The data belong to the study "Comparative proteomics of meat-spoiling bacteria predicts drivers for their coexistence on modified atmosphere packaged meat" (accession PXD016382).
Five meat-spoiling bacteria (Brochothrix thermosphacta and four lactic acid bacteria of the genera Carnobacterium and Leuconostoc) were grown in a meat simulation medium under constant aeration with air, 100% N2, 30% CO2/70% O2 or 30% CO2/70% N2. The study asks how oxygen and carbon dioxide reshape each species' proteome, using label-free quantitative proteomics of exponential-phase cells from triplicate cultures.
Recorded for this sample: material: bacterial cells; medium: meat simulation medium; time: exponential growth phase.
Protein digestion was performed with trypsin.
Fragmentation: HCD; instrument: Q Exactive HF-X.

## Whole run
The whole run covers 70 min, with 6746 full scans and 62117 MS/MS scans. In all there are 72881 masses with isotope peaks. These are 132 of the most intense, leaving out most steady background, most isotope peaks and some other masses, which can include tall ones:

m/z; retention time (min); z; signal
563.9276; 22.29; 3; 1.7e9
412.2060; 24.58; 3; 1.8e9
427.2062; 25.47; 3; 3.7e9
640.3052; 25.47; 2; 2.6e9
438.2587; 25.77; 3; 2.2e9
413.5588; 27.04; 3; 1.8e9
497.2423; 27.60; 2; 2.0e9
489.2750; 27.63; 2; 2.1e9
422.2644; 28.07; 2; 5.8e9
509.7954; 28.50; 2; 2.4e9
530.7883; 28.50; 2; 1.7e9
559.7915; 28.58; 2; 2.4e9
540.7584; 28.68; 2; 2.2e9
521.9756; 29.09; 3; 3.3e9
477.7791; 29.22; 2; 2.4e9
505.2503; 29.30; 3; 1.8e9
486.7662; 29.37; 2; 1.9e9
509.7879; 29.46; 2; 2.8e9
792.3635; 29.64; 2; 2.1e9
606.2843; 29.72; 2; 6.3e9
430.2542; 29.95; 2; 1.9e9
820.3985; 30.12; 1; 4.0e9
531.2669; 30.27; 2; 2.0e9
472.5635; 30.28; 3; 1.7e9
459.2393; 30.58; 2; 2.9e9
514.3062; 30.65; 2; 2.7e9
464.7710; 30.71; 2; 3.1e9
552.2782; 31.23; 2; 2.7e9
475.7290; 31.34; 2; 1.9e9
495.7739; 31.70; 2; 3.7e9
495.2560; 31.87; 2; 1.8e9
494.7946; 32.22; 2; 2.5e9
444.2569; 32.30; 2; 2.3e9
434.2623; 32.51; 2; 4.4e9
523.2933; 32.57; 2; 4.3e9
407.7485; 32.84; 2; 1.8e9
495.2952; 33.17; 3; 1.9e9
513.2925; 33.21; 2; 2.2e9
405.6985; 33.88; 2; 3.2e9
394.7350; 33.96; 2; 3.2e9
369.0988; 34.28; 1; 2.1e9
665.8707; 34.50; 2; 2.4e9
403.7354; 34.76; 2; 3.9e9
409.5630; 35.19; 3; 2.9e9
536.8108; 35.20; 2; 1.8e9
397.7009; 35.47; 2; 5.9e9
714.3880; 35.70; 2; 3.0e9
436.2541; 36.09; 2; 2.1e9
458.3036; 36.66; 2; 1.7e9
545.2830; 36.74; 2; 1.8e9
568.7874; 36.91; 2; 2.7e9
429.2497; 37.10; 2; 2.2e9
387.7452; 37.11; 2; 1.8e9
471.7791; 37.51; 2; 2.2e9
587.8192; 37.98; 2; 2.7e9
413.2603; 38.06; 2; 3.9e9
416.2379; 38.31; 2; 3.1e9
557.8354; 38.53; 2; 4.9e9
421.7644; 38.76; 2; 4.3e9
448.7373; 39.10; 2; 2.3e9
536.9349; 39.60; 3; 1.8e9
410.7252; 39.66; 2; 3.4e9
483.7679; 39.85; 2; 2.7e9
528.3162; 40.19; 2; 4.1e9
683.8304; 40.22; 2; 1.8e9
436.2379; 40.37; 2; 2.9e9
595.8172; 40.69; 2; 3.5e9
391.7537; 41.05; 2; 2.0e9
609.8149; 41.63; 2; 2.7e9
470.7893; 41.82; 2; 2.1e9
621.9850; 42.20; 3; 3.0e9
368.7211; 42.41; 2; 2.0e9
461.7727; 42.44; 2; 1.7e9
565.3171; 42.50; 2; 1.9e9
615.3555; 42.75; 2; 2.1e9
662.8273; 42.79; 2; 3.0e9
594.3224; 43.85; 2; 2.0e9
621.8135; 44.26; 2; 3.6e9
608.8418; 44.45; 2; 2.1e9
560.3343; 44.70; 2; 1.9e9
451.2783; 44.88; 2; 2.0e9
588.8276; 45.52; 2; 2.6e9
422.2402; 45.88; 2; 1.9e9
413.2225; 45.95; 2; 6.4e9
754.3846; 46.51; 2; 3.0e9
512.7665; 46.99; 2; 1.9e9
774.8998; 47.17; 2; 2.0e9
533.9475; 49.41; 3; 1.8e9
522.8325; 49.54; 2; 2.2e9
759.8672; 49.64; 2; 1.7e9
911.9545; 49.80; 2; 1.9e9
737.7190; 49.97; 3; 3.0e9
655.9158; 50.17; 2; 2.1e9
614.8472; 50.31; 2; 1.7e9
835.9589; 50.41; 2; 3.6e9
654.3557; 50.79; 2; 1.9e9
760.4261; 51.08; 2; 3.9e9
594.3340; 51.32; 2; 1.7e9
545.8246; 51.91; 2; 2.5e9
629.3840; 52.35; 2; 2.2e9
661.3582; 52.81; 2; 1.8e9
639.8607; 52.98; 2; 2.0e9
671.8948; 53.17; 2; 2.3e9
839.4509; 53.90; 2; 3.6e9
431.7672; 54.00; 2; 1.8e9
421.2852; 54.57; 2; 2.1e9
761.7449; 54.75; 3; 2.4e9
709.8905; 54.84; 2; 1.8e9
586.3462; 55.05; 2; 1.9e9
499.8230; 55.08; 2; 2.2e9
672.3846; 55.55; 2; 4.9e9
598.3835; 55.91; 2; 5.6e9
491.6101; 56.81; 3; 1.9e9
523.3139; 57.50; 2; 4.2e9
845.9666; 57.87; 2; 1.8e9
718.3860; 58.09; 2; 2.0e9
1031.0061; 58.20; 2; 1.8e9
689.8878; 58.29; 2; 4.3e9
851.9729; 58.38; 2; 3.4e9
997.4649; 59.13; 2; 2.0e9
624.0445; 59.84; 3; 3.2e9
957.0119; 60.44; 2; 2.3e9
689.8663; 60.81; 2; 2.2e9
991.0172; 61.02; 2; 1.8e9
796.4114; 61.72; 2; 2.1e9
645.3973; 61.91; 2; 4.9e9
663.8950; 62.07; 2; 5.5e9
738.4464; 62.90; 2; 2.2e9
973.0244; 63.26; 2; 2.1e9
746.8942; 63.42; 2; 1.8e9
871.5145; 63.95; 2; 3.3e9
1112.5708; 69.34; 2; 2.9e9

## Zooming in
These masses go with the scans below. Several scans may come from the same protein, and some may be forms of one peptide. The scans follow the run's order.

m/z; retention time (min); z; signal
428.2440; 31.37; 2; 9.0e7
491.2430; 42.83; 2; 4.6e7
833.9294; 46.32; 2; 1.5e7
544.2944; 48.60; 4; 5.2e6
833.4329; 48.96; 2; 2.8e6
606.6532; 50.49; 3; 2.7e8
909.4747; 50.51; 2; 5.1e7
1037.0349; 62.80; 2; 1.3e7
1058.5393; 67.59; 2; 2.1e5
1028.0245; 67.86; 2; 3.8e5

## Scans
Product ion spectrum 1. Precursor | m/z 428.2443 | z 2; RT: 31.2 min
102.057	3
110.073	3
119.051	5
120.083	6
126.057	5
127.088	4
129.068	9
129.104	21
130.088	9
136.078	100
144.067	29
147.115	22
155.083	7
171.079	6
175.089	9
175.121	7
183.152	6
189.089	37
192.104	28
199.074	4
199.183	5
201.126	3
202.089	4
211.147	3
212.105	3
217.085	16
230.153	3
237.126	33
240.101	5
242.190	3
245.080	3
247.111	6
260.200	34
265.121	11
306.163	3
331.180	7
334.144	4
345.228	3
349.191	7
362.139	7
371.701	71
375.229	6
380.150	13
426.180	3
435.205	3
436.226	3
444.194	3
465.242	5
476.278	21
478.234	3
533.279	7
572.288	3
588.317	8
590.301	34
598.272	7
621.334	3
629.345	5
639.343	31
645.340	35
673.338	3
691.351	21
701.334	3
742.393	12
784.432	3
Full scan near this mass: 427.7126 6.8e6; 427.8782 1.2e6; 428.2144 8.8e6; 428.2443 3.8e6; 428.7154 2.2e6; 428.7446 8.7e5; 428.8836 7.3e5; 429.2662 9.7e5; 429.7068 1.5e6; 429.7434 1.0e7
Possible peptides:
- LPGGGEGIR - 98%
Protein: PTS system mannose/fructose/sorbose family transporter subunit IID (MX635_12645, A0AAW8RFJ0)
Peak assignments: 175.121 y1+ +R, 345.228 y3+ +GI, 588.317 y6+ +GGE, 645.340 y7+ +G, 742.393 y8+ +P, 371.701 y8++, 211.147 b2+ +LP, 183.152 a2+, 102.057 imm(E)

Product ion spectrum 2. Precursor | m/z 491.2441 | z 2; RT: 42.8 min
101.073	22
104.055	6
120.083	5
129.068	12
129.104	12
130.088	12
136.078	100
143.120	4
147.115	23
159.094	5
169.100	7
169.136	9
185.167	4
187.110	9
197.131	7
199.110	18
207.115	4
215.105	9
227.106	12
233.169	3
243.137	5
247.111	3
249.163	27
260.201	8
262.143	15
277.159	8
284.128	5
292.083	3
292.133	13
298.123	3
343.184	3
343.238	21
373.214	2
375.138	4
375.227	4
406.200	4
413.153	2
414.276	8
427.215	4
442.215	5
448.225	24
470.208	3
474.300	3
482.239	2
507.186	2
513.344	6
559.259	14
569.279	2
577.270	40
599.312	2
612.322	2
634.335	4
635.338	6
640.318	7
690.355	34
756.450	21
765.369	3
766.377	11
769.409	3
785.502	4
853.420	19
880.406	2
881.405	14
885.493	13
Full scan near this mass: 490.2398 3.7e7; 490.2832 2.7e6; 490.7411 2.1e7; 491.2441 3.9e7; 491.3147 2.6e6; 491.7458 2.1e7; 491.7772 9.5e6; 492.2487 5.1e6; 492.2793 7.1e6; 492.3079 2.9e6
Possible peptides:
- GAYIEWDK - 99%
Protein: PTS system mannose/fructose/sorbose family transporter subunit IID (MX635_12645, A0AAW8RFJ0)
Peak assignments: 147.115 y1+ +K, 262.143 y2+ +D, 448.225 y3+ +W, 577.270 y4+ +E, 690.355 y5+ +I, 853.420 y6+ +Y, 427.215 y6++, 129.068 b2+ +GA, 292.133 b3+ +Y, 129.104 y1-H2O+, 130.088 y1-NH3+, 559.259 y4-H2O+, 101.073 a2+, 482.239 precursor-H2O++, 243.137 IE internal, 249.163 YI-CO internal, 277.159 YI internal, 406.200 YIE internal, 136.078 imm(Y), 159.094 imm(W)
Likely interfering peptide: VDMC(+57.02)VDLK, 2+, precursor 490.24. Ions: 215.105 b2+, 260.201 y2+, 375.227 y3+, 474.300 y4+, 634.335 y5+, 765.369 y6+, 880.406 y7+

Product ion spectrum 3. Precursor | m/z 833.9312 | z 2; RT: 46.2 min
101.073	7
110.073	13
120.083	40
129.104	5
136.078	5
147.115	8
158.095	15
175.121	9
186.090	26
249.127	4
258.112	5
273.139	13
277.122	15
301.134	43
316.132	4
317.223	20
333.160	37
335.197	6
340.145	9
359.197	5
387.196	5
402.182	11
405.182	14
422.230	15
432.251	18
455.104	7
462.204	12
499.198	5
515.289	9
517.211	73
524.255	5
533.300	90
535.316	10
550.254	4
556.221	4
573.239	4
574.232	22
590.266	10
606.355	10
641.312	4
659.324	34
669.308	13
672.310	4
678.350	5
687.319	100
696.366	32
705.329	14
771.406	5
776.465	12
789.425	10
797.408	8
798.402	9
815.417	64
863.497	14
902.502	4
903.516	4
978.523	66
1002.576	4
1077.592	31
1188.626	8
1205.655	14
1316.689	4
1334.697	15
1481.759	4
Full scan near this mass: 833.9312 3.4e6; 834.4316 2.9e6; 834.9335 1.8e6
Possible peptides:
- NAFEQVN(+0.98)SGLALSSTK - 99%
Protein: PTS system mannose/fructose/sorbose family transporter subunit IID (MX635_12645, A0AAW8RFJ0)
Peak assignments: 147.115 y1+ +K, 335.197 y3+ +ST, 422.230 y4+ +S, 535.316 y5+ +L, 606.355 y6+ +A, 776.465 y8+ +GL, 863.497 y9+ +S, 432.251 y9++, 978.523 y10+ +N(+0.98), 1077.592 y11+ +V, 1205.655 y12+ +Q, 1334.697 y13+ +E, 1481.759 y14+ +F, 186.090 b2+ +NA, 333.160 b3+ +F, 462.204 b4+ +E, 590.266 b5+ +Q, 129.104 y1-H2O+, 1188.626 y12-NH3+, 1316.689 y13-H2O+, 316.132 b3-NH3+, 573.239 b5-NH3+, 672.310 b6-NH3+, 158.095 a2+, 359.197 ALSS internal, 405.182 FEQ internal, 101.073 imm(Q), 120.083 imm(F)

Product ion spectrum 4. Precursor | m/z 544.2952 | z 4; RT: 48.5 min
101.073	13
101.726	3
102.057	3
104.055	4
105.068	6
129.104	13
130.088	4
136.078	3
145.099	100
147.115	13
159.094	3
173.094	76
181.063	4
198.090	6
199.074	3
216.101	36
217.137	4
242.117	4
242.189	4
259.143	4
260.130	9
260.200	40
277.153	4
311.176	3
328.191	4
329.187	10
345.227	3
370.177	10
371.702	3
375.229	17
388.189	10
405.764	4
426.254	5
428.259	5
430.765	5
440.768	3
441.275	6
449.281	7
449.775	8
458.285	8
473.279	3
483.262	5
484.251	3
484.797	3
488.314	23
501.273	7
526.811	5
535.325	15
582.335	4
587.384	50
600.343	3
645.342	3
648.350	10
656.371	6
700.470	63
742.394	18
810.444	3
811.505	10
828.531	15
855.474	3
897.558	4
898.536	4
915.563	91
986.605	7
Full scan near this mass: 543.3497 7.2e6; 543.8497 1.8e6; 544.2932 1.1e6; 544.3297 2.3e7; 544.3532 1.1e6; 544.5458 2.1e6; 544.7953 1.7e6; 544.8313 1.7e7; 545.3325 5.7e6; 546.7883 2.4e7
Against scan 1, the neutral mass is about 1318.68 Da heavier. Shared peaks include that scan's y3+, y7+, y8+ and y8++.
Possible peptides:
- LDKGAYIEWDKLPGGGEGIR - 60%
Protein: PTS system mannose/fructose/sorbose family transporter subunit IID (MX635_12645, A0AAW8RFJ0), if the peptide is right
Peak assignments: 345.227 y3+ +GIR, 645.342 y7+, 742.394 y8+ +P, 371.702 y8++, 855.474 y9+ +L, 648.350 b6+, 102.057 imm(E), 136.078 imm(Y), 159.094 imm(W)
Likely interfering peptide: TASQIVLDLK, 2+, precursor 544.33. Ions: 147.115 y1+, 173.094 b2+, 260.200 y2+, 375.229 y3+, 388.189 b4+, 488.314 y4+, 501.273 b5+, 587.384 y5+, 600.343 b6+, 700.470 y6+, 828.531 y7+, 915.563 y8+, 986.605 y9+

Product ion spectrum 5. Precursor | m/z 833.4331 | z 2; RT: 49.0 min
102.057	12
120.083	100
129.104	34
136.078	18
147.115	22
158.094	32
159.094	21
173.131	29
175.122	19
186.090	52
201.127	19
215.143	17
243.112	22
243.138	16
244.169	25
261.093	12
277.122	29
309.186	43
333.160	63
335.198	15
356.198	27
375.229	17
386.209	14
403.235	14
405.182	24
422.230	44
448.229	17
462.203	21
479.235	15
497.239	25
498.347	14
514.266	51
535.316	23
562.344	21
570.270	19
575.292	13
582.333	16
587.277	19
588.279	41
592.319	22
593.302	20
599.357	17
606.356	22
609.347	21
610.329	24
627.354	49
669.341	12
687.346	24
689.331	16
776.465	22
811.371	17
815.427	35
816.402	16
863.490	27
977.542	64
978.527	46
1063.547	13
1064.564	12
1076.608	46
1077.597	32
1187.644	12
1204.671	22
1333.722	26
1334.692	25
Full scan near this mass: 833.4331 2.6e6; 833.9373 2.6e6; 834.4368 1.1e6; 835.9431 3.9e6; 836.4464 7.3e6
Relative to scan 3, this peptide measures about 1.00 Da lighter. Shared peaks include that scan's b4+, y1+, y3+, y4+, y5+, y6+, y8+ and y9+. Moved by the same mass: that scan's y10+ to 977.542, y11+ to 1076.608, y12+ to 1204.671, y13+ to 1333.722.
Possible peptides:
- NAFEQVNSGLALSSTK - 90%
Protein: PTS system mannose/fructose/sorbose family transporter subunit IID (MX635_12645, A0AAW8RFJ0)
Peak assignments: 147.115 y1+ +K, 335.198 y3+ +ST, 422.230 y4+ +S, 535.316 y5+ +L, 606.356 y6+ +A, 776.465 y8+ +GL, 863.490 y9+ +S, 977.542 y10+ +N, 1076.608 y11+ +V, 1204.671 y12+ +Q, 1333.722 y13+ +E, 186.090 b2+ +NA, 333.160 b3+ +F, 462.203 b4+ +E, 689.331 b6+ +QV, 129.104 y1-H2O+, 1187.644 y12-NH3+, 158.094 a2+, 405.182 FEQ internal, 102.057 imm(E), 120.083 imm(F)

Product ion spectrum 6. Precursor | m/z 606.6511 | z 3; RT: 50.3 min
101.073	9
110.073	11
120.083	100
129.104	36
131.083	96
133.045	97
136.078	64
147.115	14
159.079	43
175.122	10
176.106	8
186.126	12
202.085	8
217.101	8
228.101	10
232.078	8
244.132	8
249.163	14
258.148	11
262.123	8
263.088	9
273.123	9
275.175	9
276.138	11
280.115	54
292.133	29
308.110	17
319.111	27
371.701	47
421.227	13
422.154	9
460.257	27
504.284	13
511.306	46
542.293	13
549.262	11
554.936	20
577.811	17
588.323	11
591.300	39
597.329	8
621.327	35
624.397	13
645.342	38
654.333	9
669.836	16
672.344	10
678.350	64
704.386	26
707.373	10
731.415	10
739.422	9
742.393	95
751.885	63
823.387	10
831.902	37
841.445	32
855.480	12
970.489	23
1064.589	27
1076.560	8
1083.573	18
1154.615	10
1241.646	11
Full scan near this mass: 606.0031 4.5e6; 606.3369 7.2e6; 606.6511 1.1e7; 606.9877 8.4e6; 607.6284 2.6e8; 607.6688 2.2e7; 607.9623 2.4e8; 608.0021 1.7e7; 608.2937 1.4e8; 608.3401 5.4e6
Against scan 1, this peptide measures about 962.46 Da heavier. The peaks in common include scan 1's y1+, y6+, y7+, y8+ and y8++.
Possible peptides:
- GAYIEWDKLPGGGEGIR - 90%
Protein: PTS system mannose/fructose/sorbose family transporter subunit IID (MX635_12645, A0AAW8RFJ0)
Peak assignments: 175.122 y1+ +R, 588.323 y6+, 645.342 y7+ +G, 742.393 y8+ +P, 371.701 y8++, 855.480 y9+ +L, 707.373 y13++, 292.133 b3+ +GAY, 1076.560 b9+, 101.073 a2+, 136.078 imm(Y)

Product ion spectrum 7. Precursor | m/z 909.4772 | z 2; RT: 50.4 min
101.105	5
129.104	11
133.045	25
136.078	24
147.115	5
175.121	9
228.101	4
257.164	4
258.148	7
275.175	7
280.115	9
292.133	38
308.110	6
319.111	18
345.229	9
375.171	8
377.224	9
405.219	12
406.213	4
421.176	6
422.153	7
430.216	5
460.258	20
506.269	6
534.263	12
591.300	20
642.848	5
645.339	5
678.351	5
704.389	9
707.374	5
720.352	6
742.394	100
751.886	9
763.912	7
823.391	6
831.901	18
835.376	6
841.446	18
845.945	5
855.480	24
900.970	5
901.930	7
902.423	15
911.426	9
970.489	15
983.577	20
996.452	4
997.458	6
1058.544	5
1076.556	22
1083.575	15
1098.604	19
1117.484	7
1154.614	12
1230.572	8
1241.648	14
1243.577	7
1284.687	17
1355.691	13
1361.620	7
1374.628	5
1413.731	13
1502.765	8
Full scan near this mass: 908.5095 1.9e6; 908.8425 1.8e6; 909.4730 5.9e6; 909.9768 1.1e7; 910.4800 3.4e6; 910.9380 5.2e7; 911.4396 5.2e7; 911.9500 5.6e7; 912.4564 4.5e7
Same neutral mass as scan 6, at another charge and at about the same time. Shared peaks include scan 6's b3+, b9+, y1+, y7+, y8+, y9+ and y13++.
Possible peptides:
- GAYIEWDKLPGGGEGIR - 99%
Protein: PTS system mannose/fructose/sorbose family transporter subunit IID (MX635_12645, A0AAW8RFJ0)
Peak assignments: 175.121 y1+ +R, 345.229 y3+ +GI, 645.339 y7+, 742.394 y8+ +P, 855.480 y9+ +L, 983.577 y10+ +K, 1098.604 y11+ +D, 1284.687 y12+ +W, 642.848 y12++, 1413.731 y13+ +E, 707.374 y13++, 763.912 y14++ +I, 292.133 b3+ +GAY, 405.219 b4+ +I, 534.263 b5+ +E, 720.352 b6+ +W, 835.376 b7+ +D, 1076.556 b9+ +KL, 1058.544 b9-H2O+, 377.224 a4+, 506.269 a5+, 430.216 WDK internal, 136.078 imm(Y)

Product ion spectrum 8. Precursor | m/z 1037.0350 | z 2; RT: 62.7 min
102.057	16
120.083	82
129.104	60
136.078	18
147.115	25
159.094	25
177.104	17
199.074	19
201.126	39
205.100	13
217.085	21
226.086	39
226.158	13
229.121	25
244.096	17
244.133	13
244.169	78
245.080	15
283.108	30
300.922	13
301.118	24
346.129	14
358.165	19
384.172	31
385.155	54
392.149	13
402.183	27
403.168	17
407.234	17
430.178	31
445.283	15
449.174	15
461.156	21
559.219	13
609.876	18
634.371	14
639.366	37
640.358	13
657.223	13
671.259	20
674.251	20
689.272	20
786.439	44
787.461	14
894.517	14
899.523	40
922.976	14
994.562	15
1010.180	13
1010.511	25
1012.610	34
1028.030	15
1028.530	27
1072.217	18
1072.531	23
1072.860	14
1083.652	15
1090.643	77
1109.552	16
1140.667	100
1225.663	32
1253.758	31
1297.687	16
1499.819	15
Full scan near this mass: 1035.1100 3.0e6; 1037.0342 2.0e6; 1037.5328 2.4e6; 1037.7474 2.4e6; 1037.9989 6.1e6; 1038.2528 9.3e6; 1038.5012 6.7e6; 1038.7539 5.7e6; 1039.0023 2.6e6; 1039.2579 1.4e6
Possible peptides:
- EVSEEDMLGALLFGHNAIK - 50%
- EVSEEDMLGALIFGHNAIK - 50%
Protein: a variant or close relative of Polyribonucleotide nucleotidyltransferase (pnp, A0AAW8RAW8)
Peak assignments (top candidate): 147.115 y1+ +K, 445.283 y4+ +NAI, 639.366 y6+ +GH, 786.439 y7+ +F, 899.523 y8+ +L, 1012.610 y9+ +L, 1083.652 y10+ +A, 1140.667 y11+ +G, 1253.758 y12+ +L, 1499.819 y14+ +DM, 922.976 y17++ +SEE, 229.121 b2+ +EV, 689.272 b6+, 129.104 y1-H2O+, 671.259 b6-H2O+, 102.057 a1+, 201.126 a2+, 1028.030 precursor-H2O++, 1028.530 precursor-NH3++, 346.129 SEE internal, 461.156 SEED internal, 120.083 imm(F)

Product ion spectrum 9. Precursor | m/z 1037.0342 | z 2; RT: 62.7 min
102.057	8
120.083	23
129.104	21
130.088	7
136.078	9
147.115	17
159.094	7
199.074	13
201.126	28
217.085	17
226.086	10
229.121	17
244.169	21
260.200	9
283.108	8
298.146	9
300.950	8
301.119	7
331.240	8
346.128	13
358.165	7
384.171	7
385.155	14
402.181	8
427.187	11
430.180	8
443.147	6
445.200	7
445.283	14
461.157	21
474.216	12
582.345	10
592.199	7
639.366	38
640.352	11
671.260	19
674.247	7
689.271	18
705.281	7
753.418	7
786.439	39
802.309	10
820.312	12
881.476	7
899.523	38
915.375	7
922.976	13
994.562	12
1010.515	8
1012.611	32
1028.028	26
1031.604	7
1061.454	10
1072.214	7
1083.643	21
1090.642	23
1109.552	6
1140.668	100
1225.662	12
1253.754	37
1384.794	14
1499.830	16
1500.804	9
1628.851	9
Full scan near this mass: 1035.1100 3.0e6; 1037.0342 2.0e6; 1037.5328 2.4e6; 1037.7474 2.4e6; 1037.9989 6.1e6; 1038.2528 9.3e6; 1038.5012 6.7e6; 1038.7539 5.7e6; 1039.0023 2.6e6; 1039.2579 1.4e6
Possible peptides:
- EVSEEDMLGALLFGHNAIK - 50%
- EVSEEDMLGALIFGHNAIK - 50%
Protein: a variant or close relative of Polyribonucleotide nucleotidyltransferase (pnp, A0AAW8RAW8)
Peak assignments (top candidate): 147.115 y1+ +K, 260.200 y2+ +I, 331.240 y3+ +A, 445.283 y4+ +N, 582.345 y5+ +H, 639.366 y6+ +G, 786.439 y7+ +F, 899.523 y8+ +L, 1012.611 y9+ +L, 1083.643 y10+ +A, 1140.668 y11+ +G, 1253.754 y12+ +L, 1384.794 y13+ +M, 1499.830 y14+ +D, 1628.851 y15+ +E, 922.976 y17++ +SE, 229.121 b2+ +EV, 445.200 b4+ +SE, 689.271 b6+ +ED, 820.312 b7+ +M, 1061.454 b10+ +LGA, 129.104 y1-H2O+, 130.088 y1-NH3+, 298.146 b3-H2O+, 427.187 b4-H2O+, 671.260 b6-H2O+, 802.309 b7-H2O+, 102.057 a1+, 201.126 a2+, 1028.028 precursor-H2O++, 199.074 SE-H2O internal, 217.085 SE internal, 346.128 SEE internal, 461.157 SEED internal, 120.083 imm(F)

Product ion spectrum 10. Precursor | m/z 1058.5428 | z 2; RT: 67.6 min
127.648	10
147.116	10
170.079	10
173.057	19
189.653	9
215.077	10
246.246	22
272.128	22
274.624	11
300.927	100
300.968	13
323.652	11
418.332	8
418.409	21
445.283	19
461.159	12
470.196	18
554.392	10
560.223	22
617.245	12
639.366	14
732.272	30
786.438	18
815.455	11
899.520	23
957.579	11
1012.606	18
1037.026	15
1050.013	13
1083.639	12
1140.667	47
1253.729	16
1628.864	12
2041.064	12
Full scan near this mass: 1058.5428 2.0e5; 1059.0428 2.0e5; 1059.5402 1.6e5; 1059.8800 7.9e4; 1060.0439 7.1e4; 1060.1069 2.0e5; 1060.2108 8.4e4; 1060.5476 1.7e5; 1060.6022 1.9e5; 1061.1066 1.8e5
Possible peptides:
- (+43.01)-EVSEEDMLGALLFGHNAIK - 45%
- (+43.01)-EVSEEDMLGALIFGHNAIK - 45%
Protein: a variant or close relative of Polyribonucleotide nucleotidyltransferase (pnp, A0AAW8RAW8)
Peak assignments (top candidate): 147.116 y1+ +K, 445.283 y4+ +NAI, 639.366 y6+ +GH, 786.438 y7+ +F, 899.520 y8+ +L, 1012.606 y9+ +L, 1083.639 y10+ +A, 1140.667 y11+ +G, 1253.729 y12+ +L, 1628.864 y15+ +EDM, 173.057 b1+ +(+43.01)-E, 272.128 b2+ +V, 617.245 b5+ +SEE, 732.272 b6+ +D, 470.196 b4-H2O+, 1050.013 precursor-NH3++, 461.159 SEED internal

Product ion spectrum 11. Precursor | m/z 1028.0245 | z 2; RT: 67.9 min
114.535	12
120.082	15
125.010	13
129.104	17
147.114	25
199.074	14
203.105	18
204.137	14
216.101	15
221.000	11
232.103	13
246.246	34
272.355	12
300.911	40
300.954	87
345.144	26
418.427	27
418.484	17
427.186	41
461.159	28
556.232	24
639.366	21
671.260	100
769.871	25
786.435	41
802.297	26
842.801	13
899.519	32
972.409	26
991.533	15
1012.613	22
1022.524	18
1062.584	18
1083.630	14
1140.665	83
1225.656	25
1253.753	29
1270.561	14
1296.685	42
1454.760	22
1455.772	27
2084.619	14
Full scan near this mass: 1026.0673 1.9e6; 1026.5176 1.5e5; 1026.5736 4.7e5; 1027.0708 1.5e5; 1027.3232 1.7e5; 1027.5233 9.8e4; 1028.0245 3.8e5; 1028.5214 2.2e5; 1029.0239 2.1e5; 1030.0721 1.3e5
Possible peptides:
- (-18.01)-EVSEEDMLGALLFGHNAIK - 35%
- (-18.01)-EVSEEDMLGALIFGHNAIK - 35%
Protein: a variant or close relative of Polyribonucleotide nucleotidyltransferase (pnp, A0AAW8RAW8), if the peptide is right
Peak assignments (top candidate): 147.114 y1+ +K, 639.366 y6+, 786.435 y7+ +F, 899.519 y8+ +L, 1012.613 y9+ +L, 1140.665 y11+ +GA, 1253.753 y12+ +L, 427.186 b4+, 556.232 b5+ +E, 671.260 b6+ +D, 802.297 b7+ +M, 972.409 b9+ +LG, 129.104 y1-H2O+, 461.159 SEED internal, 120.082 imm(F)

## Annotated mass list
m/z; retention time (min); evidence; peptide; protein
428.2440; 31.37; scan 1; LPGGGEGIR; PTS system mannose/fructose/sorbose family transporter subunit IID (A0AAW8RFJ0)
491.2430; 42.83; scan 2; GAYIEWDK; PTS system mannose/fructose/sorbose family transporter subunit IID (A0AAW8RFJ0)
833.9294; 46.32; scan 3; NAFEQVN(+0.98)SGLALSSTK; PTS system mannose/fructose/sorbose family transporter subunit IID (A0AAW8RFJ0)
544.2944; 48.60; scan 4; LDKGAYIEWDKLPGGGEGIR (uncertain); PTS system mannose/fructose/sorbose family transporter subunit IID (A0AAW8RFJ0), if the peptide is right
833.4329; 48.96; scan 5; NAFEQVNSGLALSSTK; PTS system mannose/fructose/sorbose family transporter subunit IID (A0AAW8RFJ0)
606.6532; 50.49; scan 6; GAYIEWDKLPGGGEGIR; PTS system mannose/fructose/sorbose family transporter subunit IID (A0AAW8RFJ0)
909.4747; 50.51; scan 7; GAYIEWDKLPGGGEGIR; PTS system mannose/fructose/sorbose family transporter subunit IID (A0AAW8RFJ0)
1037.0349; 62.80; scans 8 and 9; EVSEEDMLGALLFGHNAIK (I or L uncertain); a variant or close relative of pnp
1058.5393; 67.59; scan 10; (+43.01)-EVSEEDMLGALLFGHNAIK (I or L uncertain); a variant or close relative of pnp
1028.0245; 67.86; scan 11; (-18.01)-EVSEEDMLGALLFGHNAIK (only a guess); a variant or close relative of pnp, if the peptide is right

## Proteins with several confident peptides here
- Scans 1, 2, 3, 5, 6 and 7: 4 peptides of PTS system mannose/fructose/sorbose family transporter subunit IID (MX635_12645, A0AAW8RFJ0). These scans cover residues 219-251 of its 305 residues. Scan 4 may belong here too.